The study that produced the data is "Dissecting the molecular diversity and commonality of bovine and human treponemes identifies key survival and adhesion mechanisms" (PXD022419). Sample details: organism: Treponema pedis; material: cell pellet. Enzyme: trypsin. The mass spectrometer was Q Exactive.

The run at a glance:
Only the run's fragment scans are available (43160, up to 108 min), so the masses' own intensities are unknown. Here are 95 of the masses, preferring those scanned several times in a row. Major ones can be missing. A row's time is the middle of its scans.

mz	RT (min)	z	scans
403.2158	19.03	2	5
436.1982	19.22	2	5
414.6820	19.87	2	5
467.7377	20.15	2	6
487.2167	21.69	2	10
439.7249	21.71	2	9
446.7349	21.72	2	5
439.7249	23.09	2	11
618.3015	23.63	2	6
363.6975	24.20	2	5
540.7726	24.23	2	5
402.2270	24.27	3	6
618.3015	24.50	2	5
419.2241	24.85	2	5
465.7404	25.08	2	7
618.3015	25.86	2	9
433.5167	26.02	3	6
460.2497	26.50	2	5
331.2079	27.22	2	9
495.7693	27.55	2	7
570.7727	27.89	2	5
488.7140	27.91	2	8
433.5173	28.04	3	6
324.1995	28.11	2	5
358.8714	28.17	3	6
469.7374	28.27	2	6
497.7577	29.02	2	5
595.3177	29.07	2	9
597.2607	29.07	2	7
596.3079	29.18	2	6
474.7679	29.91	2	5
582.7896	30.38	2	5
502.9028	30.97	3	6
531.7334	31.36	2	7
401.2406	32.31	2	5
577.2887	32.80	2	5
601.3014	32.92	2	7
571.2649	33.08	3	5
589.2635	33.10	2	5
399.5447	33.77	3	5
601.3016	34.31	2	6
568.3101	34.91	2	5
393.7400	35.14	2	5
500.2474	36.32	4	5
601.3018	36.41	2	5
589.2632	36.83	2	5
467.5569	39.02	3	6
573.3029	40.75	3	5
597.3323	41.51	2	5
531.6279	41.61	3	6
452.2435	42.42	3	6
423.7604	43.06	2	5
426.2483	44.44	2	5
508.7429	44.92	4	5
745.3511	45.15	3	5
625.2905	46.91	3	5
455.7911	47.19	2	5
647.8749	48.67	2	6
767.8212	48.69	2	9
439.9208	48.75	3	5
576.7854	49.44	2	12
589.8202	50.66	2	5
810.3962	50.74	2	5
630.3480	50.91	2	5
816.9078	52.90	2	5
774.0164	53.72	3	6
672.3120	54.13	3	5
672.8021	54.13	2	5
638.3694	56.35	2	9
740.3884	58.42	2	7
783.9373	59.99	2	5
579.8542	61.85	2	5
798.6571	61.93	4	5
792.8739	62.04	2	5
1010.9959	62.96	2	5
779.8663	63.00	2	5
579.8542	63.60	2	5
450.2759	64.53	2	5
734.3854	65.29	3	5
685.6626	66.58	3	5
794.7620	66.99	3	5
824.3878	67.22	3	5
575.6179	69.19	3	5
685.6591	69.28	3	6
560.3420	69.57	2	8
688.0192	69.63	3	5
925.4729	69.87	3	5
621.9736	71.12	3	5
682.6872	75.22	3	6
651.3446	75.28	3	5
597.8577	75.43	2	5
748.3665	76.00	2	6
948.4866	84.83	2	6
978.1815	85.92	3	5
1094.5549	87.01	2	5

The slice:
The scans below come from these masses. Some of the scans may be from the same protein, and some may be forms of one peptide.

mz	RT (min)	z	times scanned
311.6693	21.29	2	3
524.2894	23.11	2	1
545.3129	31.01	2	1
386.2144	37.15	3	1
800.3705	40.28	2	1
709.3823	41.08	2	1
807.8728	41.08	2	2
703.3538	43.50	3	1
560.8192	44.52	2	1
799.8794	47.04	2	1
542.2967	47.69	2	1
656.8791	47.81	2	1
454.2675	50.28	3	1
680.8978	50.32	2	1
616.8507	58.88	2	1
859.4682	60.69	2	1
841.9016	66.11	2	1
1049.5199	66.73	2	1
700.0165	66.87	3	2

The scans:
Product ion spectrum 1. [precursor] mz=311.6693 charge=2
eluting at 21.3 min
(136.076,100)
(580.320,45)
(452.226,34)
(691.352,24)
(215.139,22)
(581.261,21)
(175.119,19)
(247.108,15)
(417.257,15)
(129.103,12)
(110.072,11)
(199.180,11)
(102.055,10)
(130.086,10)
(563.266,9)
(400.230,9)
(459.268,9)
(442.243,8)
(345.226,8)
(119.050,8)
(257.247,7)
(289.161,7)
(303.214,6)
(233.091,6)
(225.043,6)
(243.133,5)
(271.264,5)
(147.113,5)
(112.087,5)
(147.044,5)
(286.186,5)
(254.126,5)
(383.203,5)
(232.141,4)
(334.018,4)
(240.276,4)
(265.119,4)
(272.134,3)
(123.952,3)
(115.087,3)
Shortlist: no confident match

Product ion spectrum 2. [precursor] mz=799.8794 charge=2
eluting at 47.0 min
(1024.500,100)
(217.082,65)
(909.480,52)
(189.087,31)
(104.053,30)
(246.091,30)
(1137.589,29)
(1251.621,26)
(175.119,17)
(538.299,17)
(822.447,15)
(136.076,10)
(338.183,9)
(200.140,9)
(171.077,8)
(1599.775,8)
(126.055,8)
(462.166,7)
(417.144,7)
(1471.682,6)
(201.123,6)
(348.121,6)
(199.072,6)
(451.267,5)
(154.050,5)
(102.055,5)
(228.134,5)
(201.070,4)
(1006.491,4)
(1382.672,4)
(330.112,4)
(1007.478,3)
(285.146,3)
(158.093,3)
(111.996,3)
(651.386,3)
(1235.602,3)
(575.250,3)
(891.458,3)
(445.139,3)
Shortlist:
* SEMNIDSGNLSLYR [99%]
Fragment annotation: 102.06 imm(E) | 104.05 imm(M) | 136.08 imm(Y) | 158.09 y1-NH3+ | 175.12 y1+ | 189.09 a2+ | 199.07 b2-H2O+ | 200.14 int(NI-CO) | 201.12 int(LS) | 217.08 b2+ | 228.13 int(NI) | 246.09 int(MN) | 330.11 b3-H2O+ | 338.18 y2+ | 348.12 b3+ | 445.14 b4-NH3+ | 451.27 y3+ | 462.17 b4+ | 538.30 y4+ | 575.25 b5+ | 651.39 y5+ | 822.45 y7+ | 909.48 y8+ | 1006.49 y9-H2O+ | 1007.48 y9-NH3+ | 1024.50 y9+ | 1137.59 y10+ | 1382.67 y12+

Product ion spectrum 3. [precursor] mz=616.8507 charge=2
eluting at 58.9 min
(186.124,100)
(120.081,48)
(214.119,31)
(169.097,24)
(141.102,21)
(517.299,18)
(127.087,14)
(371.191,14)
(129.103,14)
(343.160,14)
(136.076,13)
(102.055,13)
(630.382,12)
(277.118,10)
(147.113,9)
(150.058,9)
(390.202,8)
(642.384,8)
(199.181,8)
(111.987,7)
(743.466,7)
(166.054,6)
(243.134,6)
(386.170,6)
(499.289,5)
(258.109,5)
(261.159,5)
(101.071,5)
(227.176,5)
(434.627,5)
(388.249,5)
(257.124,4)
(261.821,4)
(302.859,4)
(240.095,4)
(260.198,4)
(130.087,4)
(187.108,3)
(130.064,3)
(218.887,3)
Shortlist:
* NVEFILEQLK [99%]
Fragment annotation: 101.07 imm(Q) | 102.06 imm(E) | 120.08 imm(F) | 129.10 y1-H2O+ | 130.09 y1-NH3+ | 147.11 y1+ | 186.12 a2+ | 199.18 int(IL-CO) | 214.12 b2+ | 227.18 int(IL) | 243.13 int(LE) | 258.11 int(EQ) | 260.20 y2+ | 261.16 int(FI) | 277.12 int(EF) | 343.16 b3+ | 371.19 int(LEQ) | 390.20 int(EFI) | 499.29 y4-H2O+ | 517.30 y4+ | 630.38 y5+ | 743.47 y6+

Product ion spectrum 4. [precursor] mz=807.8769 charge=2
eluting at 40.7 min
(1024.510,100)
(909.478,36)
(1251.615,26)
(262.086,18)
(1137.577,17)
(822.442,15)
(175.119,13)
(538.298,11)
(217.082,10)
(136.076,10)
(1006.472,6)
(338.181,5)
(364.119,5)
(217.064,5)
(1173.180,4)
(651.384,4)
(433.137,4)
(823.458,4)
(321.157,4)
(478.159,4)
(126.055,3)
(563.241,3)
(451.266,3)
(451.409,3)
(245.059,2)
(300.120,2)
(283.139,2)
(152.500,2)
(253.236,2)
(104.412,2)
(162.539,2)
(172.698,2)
Relative to scan 2, the neutral mass is about 15.99 Da heavier. The peaks in common include that scan's y2+, y3+, y4+, y5+, y7+, y8+, y9+ and y10+. Shifted by that mass: scan 2's b3+ to 364.12, b4+ to 478.16.
Shortlist:
* SEM[+15.9949]NIDSGNLSLYR [99%]
Fragment annotation: 136.08 imm(Y) | 175.12 y1+ | 217.08 b2+ | 262.09 int(M[+15.9949]N) | 300.12 b3-CH4SO+ | 321.16 y2-NH3+ | 338.18 y2+ | 364.12 b3+ | 451.27 y3+ | 478.16 b4+ | 538.30 y4+ | 651.38 y5+ | 822.44 y7+ | 909.48 y8+ | 1024.51 y9+ | 1137.58 y10+ | 1251.62 y11+

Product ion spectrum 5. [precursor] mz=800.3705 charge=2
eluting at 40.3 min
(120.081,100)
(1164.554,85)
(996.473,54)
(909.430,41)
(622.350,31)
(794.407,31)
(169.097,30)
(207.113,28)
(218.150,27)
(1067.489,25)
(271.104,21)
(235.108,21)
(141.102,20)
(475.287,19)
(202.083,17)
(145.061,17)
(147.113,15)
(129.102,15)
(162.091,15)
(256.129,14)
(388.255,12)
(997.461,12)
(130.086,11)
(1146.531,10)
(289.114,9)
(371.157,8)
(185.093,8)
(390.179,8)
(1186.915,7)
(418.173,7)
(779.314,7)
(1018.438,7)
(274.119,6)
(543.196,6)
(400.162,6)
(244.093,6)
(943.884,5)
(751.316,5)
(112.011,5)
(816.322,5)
Shortlist:
* FSGGSPASN[+0.9840]GDFSGIAK [99%]
Fragment annotation: 120.08 imm(F) | 129.10 y1-H2O+ | 130.09 y1-NH3+ | 141.10 int(PA-CO) | 145.06 int(SG) | 147.11 y1+ | 169.10 int(PA) | 185.09 int(SP) | 202.08 int(SGG) | 207.11 a2+ | 218.15 y2+ | 235.11 b2+ | 256.13 int(SPA) | 274.12 b3-H2O+ | 289.11 int(SGGS) | 371.16 int(PASN[+0.9840]) | 388.26 y4+ | 418.17 b5-H2O+ | 475.29 y5+ | 622.35 y6+ | 794.41 y8+ | 909.43 y9+ | 1164.55 y12+

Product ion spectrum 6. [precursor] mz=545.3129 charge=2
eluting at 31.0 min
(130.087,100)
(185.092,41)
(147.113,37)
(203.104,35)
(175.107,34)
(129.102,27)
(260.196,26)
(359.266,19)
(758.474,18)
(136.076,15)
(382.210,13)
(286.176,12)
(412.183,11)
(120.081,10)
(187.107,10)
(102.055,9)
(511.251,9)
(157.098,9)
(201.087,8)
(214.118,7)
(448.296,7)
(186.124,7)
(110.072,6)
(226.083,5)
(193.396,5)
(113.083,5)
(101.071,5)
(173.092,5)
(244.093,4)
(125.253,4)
Shortlist:
* TTENVSVVIK [99%]
Fragment annotation: 102.06 imm(E) | 129.10 y1-H2O+ | 130.09 y1-NH3+ | 147.11 y1+ | 175.11 a2+ | 185.09 b2-H2O+ | 186.12 int(NV-CO) | 187.11 int(VS) | 203.10 b2+ | 214.12 int(NV) | 226.08 int(EN-H2O) | 244.09 int(EN) | 260.20 y2+ | 286.18 int(VSV) | 359.27 y3+ | 758.47 y7+

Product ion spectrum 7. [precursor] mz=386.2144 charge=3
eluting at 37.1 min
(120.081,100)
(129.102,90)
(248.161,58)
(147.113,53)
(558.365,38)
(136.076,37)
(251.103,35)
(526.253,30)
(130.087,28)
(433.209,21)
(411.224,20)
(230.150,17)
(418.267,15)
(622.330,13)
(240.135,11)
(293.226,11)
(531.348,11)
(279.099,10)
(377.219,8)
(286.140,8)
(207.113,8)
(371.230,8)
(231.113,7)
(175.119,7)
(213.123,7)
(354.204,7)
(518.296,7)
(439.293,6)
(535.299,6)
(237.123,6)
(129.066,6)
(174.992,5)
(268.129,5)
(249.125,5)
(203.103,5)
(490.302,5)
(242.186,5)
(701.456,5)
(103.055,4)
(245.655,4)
Shortlist:
* LKEFLDYTK [99%]
Fragment annotation: 120.08 imm(F) | 129.10 y1-H2O+ | 130.09 y1-NH3+ | 136.08 imm(Y) | 147.11 y1+ | 230.15 y2-H2O+ | 242.19 b2+ | 248.16 y2+ | 251.10 int(DY-CO) | 279.10 int(DY) | 354.20 b3-NH3+ | 371.23 b3+ | 411.22 y3+ | 490.30 a4+ | 518.30 b4+ | 526.25 y4+

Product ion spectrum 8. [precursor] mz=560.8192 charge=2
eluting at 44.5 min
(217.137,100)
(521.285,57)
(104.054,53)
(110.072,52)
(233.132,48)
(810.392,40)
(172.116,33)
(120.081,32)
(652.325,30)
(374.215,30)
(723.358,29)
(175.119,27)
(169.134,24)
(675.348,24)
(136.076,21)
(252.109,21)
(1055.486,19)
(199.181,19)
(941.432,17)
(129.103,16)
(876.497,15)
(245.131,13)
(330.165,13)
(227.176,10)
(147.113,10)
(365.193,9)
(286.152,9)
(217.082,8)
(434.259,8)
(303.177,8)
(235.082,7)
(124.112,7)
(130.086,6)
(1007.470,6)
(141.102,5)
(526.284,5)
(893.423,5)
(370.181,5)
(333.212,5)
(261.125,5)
Shortlist:
* MLSEIITVSK [90%]
Fragment annotation: 104.05 imm(M) | 129.10 y1-H2O+ | 130.09 y1-NH3+ | 147.11 y1+ | 217.14 a2+ | 245.13 b2+ | 330.17 int(LSE) | 333.21 y3+ | 434.26 y4+ | 876.50 y8+
Apparently also in the isolation window: M[+15.9949]IINHNMSAMFAQR (3+, m/z 560.60): 175.12 y1+ | 261.13 b2+ | 303.18 y2+ | 374.22 y3+ | 521.29 y4+ | 652.33 y5+ | 723.36 y6+ | 810.39 y7+ | 941.43 y8+

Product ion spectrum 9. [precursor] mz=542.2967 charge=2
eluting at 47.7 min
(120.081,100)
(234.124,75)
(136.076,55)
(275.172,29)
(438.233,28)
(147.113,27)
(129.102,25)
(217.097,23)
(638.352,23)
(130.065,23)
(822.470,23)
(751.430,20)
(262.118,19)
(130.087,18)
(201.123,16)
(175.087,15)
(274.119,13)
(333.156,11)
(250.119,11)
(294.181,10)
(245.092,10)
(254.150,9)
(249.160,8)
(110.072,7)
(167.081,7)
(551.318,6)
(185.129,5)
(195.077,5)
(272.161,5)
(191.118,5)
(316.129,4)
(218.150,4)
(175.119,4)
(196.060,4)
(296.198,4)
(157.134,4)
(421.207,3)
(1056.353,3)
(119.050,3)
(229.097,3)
Shortlist:
* NFALSLYGAK [99%]
Fragment annotation: 120.08 imm(F) | 129.10 y1-H2O+ | 130.09 y1-NH3+ | 136.08 imm(Y) | 147.11 y1+ | 157.13 int(AL-CO) | 185.13 int(AL) | 201.12 y2-NH3+ | 218.15 y2+ | 234.12 a2+ | 245.09 b2-NH3+ | 254.15 int(ALS-H2O) | 262.12 b2+ | 272.16 int(ALS) | 275.17 y3+ | 316.13 b3-NH3+ | 333.16 b3+ | 421.21 y4-NH3+ | 438.23 y4+ | 551.32 y5+ | 638.35 y6+ | 751.43 y7+ | 822.47 y8+

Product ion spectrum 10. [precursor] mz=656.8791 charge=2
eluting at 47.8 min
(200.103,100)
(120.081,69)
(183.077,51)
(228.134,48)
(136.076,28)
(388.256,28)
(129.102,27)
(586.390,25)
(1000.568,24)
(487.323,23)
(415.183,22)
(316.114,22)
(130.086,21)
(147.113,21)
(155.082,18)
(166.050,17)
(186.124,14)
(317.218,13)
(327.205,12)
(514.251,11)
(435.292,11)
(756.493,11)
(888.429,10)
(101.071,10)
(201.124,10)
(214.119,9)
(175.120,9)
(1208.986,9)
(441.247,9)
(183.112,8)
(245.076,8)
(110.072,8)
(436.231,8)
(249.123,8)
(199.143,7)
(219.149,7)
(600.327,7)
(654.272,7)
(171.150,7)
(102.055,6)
Shortlist:
* AQIDEAVVVAGLK [99%]
Fragment annotation: 101.07 imm(Q) | 102.06 imm(E) | 129.10 y1-H2O+ | 130.09 y1-NH3+ | 147.11 y1+ | 171.15 int(VV-CO) | 183.08 b2-NH3+ | 199.14 int(VV) | 200.10 b2+ | 228.13 int(VAG) | 245.08 int(DE) | 316.11 int(DEA) | 317.22 y3+ | 327.21 int(VVAG) | 388.26 y4+ | 415.18 int(DEAV) | 487.32 y5+ | 586.39 y6+ | 756.49 y8+ | 1000.57 y10+

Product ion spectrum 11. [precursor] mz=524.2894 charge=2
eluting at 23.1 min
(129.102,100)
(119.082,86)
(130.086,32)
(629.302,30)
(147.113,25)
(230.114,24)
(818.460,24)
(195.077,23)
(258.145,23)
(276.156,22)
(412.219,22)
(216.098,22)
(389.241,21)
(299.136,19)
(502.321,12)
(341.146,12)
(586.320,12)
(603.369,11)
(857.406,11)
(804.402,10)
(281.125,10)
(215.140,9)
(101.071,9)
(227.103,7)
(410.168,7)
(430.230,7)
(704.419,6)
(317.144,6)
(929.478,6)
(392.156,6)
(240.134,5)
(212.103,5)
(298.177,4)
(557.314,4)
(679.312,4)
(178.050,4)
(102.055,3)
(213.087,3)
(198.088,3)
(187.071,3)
Shortlist:
* TQNTTLIEK [99%]
Fragment annotation: 101.07 imm(Q) | 102.06 imm(E) | 129.10 y1-H2O+ | 130.09 y1-NH3+ | 147.11 y1+ | 212.10 b2-H2O+ | 213.09 b2-NH3+ | 230.11 b2+ | 258.15 y2-H2O+ | 276.16 y2+ | 299.14 int(NTT-H2O) | 317.14 int(NTT) | 389.24 y3+ | 430.23 int(NTTL) | 502.32 y4+ | 603.37 y5+ | 704.42 y6+ | 818.46 y7+

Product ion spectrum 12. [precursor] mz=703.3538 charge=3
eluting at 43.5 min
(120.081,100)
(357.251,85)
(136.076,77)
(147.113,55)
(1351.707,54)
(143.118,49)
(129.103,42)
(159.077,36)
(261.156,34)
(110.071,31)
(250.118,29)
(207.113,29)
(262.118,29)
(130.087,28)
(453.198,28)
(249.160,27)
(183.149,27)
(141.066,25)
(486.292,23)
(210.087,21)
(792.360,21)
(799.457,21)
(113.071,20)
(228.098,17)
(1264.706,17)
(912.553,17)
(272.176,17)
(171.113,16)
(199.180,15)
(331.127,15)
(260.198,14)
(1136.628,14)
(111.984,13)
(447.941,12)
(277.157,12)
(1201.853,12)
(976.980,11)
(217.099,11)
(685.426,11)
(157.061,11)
Shortlist:
* GTSSFNYSGASHLNLNTPLK [99%]
Fragment annotation: 110.07 imm(H) | 120.08 imm(F) | 129.10 y1-H2O+ | 130.09 y1-NH3+ | 136.08 imm(Y) | 141.07 b2-H2O+ | 147.11 y1+ | 159.08 b2+ | 228.10 b3-H2O+ | 260.20 y2+ | 262.12 int(FN) | 357.25 y3+ | 685.43 y6+ | 912.55 y8+ | 1264.71 y12+

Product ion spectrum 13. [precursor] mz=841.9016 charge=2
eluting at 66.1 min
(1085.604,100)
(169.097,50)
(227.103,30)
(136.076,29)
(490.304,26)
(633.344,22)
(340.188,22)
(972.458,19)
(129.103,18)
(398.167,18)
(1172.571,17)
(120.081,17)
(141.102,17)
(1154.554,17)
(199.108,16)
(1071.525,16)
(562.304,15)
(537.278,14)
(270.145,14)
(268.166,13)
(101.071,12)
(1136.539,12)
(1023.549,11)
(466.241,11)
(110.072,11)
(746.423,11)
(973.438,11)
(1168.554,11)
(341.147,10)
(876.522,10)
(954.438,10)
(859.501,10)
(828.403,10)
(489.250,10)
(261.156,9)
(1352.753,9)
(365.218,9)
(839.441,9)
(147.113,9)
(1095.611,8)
Shortlist:
* ETQGVYSFGAMFFAK [60%]
Fragment annotation: 101.07 imm(Q) | 120.08 imm(F) | 129.10 y1-H2O+ | 136.08 imm(Y) | 147.11 y1+ | 341.15 b3-H2O+ | 365.22 y3+ | 398.17 b4-H2O+ | 1168.55 y10+
Apparently also in the isolation window: LNTHASGFSGVTPAVPEILAGMLNK (3+, m/z 842.11): 261.16 y2+ | 466.24 b4+ | 537.28 b5+ | 562.30 y5+ | 633.34 y6+ | 746.42 y7+ | 828.40 b8+ | 859.50 y8+ | 972.46 b10+ | 1071.53 b11+ | 1085.60 y10+ | 1172.57 b12+ | 1352.75 y13+

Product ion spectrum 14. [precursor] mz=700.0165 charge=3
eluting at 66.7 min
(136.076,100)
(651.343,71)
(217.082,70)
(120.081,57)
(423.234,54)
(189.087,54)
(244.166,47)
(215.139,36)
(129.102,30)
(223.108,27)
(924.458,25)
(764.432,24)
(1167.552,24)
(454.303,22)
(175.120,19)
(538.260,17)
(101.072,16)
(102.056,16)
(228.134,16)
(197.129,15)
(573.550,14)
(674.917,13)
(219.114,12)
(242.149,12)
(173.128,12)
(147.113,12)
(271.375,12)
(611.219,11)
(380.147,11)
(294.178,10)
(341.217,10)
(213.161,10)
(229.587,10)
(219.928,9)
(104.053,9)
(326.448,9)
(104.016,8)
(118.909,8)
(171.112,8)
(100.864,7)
Shortlist:
* SEYPTLQLNQC[+57.0215]ILDFTR [99%]
Fragment annotation: 101.07 imm(Q) | 102.06 imm(E) | 120.08 imm(F) | 136.08 imm(Y) | 175.12 y1+ | 189.09 a2+ | 197.13 int(TL-H2O) | 215.14 int(TL) | 217.08 b2+ | 228.13 int(LN) | 242.15 int(LQ) | 380.15 b3+ | 423.23 y3+ | 538.26 y4+ | 651.34 y5+ | 764.43 y6+ | 924.46 y7+

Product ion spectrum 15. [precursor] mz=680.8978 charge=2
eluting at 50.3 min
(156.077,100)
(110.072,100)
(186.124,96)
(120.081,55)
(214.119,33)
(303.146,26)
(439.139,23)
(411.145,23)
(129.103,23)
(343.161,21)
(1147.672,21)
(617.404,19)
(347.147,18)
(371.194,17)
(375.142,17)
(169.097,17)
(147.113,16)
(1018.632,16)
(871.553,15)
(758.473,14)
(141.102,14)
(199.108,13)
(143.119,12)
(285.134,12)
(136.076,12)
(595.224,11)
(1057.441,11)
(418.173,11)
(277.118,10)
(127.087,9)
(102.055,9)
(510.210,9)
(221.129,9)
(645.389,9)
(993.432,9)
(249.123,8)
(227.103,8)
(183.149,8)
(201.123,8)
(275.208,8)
Relative to scan 3, the neutral mass is about 128.09 Da heavier. Recurring here: that scan's b2+, b3+ and y1+. Shifted by that mass: scan 3's y4+ to 645.39 (y5+ here), y5+ to 758.47 (y6+ here), y6+ to 871.55 (y7+ here).
Shortlist:
* NVEFILEQLKK [99%]
Fragment annotation: 102.06 imm(E) | 120.08 imm(F) | 129.10 y1-H2O+ | 147.11 y1+ | 186.12 a2+ | 214.12 b2+ | 275.21 y2+ | 343.16 b3+ | 371.19 int(LEQ) | 645.39 y5+ | 758.47 y6+ | 871.55 y7+ | 1018.63 y8+ | 1147.67 y9+

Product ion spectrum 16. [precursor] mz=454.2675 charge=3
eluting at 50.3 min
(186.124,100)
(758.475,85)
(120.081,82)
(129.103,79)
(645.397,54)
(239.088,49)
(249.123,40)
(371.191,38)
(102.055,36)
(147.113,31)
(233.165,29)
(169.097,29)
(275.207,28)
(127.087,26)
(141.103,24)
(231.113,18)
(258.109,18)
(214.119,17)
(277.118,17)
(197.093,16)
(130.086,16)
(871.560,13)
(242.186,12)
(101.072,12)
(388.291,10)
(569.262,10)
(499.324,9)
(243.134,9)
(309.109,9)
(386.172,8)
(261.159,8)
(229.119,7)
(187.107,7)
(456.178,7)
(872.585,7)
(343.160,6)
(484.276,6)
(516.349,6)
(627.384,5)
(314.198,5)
Same neutral mass as scan 15, at another charge and at about the same time. Shared peaks include that scan's b2+, b3+, y1+, y2+, y5+, y6+ and y7+.
Shortlist:
* NVEFILEQLKK [99%]
Fragment annotation: 101.07 imm(Q) | 102.06 imm(E) | 120.08 imm(F) | 129.10 y1-H2O+ | 130.09 y1-NH3+ | 147.11 y1+ | 186.12 a2+ | 197.09 b2-NH3+ | 214.12 b2+ | 229.12 int(VE) | 233.17 int(FI-CO) | 242.19 int(LK) | 243.13 int(LE) | 249.12 int(EF-CO) | 258.11 int(EQ) | 261.16 int(FI) | 275.21 y2+ | 277.12 int(EF) | 343.16 b3+ | 371.19 int(LEQ) | 388.29 y3+ | 484.28 int(ILEQ) | 499.32 y4-NH3+ | 516.35 y4+ | 627.38 y5-H2O+ | 645.40 y5+ | 758.48 y6+ | 871.56 y7+

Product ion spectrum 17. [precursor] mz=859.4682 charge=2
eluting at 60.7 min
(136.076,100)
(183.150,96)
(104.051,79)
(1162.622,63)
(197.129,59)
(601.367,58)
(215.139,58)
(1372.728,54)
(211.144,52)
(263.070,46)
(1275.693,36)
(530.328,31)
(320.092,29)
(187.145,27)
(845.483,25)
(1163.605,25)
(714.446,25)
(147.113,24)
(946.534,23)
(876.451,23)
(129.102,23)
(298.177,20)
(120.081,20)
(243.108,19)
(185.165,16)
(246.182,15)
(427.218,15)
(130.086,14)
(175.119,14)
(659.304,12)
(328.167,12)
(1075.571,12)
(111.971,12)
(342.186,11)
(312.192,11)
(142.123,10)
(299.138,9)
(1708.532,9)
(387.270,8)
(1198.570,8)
Shortlist:
* ITMPLSETMIAGNLVK [99%]
Fragment annotation: 104.05 imm(M) | 129.10 y1-H2O+ | 130.09 y1-NH3+ | 147.11 y1+ | 183.15 int(PL-CO) | 187.15 a2+ | 197.13 b2-H2O+ | 211.14 int(PL) | 215.14 b2+ | 243.11 int(AGN) | 246.18 y2+ | 298.18 int(PLS) | 328.17 b3-H2O+ | 342.19 int(MPL) | 427.22 int(PLSE) | 530.33 y5+ | 601.37 y6+ | 659.30 int(PLSETM) | 714.45 y7+ | 845.48 y8+ | 946.53 y9+ | 1075.57 y10+ | 1162.62 y11+ | 1275.69 y12+ | 1372.73 y13+

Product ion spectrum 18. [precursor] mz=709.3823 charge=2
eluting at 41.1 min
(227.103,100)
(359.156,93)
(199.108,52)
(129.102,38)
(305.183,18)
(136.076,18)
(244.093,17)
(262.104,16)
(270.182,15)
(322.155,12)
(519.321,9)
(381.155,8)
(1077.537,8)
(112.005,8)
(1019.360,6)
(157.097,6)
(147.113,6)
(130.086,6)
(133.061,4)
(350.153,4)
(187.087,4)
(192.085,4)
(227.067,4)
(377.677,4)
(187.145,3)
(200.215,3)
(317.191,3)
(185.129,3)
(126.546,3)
Shortlist:
* GVIANDDTLTISAK [90%]
Fragment annotation: 129.10 a2+ | 130.09 y1-NH3+ | 147.11 y1+ | 157.10 b2+ | 270.18 b3+ | 305.18 y3+ | 519.32 y5+ | 1077.54 y10+

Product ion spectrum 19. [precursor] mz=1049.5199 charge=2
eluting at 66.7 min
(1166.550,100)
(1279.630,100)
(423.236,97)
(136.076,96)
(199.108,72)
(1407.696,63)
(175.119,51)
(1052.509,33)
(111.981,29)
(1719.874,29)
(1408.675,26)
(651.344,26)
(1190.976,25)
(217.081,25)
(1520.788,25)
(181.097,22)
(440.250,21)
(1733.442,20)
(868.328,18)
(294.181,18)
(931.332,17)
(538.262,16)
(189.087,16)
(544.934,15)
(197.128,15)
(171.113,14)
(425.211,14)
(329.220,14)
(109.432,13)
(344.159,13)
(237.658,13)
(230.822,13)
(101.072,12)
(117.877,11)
The same neutral mass as scan 14, at another charge and at about the same time. Recurring here: scan 14's b2+, y1+, y3+, y4+ and y5+.
Shortlist:
* SEYPTLQLNQC[+57.0215]ILDFTR [99%]
Fragment annotation: 101.07 imm(Q) | 136.08 imm(Y) | 171.11 int(PT-CO) | 175.12 y1+ | 181.10 int(PT-H2O) | 189.09 a2+ | 199.11 int(PT) | 217.08 b2+ | 423.24 y3+ | 440.25 int(PTLQ) | 538.26 y4+ | 651.34 y5+ | 1052.51 y8+ | 1166.55 y9+ | 1279.63 y10+ | 1407.70 y11+ | 1520.79 y12+

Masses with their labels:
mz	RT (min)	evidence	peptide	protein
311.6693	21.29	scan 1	unknown	-
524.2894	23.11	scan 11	TQNTTLIEK	TldD/PmbA (S5ZPV5)
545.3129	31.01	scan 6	TTENVSVVIK	TldD/PmbA (S5ZPV5)
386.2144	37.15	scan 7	LKEFLDYTK	TldD/PmbA (S5ZPV5)
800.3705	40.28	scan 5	FSGGSPASN[+0.9840]GDFSGIAK	TldD/PmbA (S5ZPV5)
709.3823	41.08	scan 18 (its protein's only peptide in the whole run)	GVIANDDTLTISAK	Uncharacterized protein (S6A137) (rests on one peptide)
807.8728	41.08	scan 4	SEM[+15.9949]NIDSGNLSLYR	TldD/PmbA (S5ZPV5)
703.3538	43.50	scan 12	GTSSFNYSGASHLNLNTPLK	TldD/PmbA (S5ZPV5)
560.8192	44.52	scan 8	MLSEIITVSK	TldD/PmbA (S5ZPV5)
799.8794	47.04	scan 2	SEMNIDSGNLSLYR	TldD/PmbA (S5ZPV5)
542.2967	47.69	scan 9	NFALSLYGAK	TldD/PmbA (S5ZPV5)
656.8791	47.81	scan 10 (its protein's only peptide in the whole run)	AQIDEAVVVAGLK	ruvB (rests on one peptide)
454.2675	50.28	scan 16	NVEFILEQLKK	TldD/PmbA (S5ZPV5)
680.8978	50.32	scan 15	NVEFILEQLKK	TldD/PmbA (S5ZPV5)
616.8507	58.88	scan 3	NVEFILEQLK	TldD/PmbA (S5ZPV5)
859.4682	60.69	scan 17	ITMPLSETMIAGNLVK	TldD/PmbA (S5ZPV5)
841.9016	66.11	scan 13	ETQGVYSFGAMFFAK (uncertain)	TldD/PmbA (S5ZPV5), if the peptide is right
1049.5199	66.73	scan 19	SEYPTLQLNQC[+57.0215]ILDFTR	TldD/PmbA (S5ZPV5)
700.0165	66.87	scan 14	SEYPTLQLNQC[+57.0215]ILDFTR	TldD/PmbA (S5ZPV5)

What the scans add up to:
- Scans 2, 3, 4, 5, 6, 7, 8, 9, 11, 12, 14, 15, 16, 17 and 19: 12 peptides of TldD/PmbA (TPE_2188, S5ZPV5, Treponema pedis). These scans cover residues 9-19, 35-58, 125-150, 183-202, 299-307, 312-321, 360-376 and 386-411 of its 434 residues. Scan 13 may belong here too.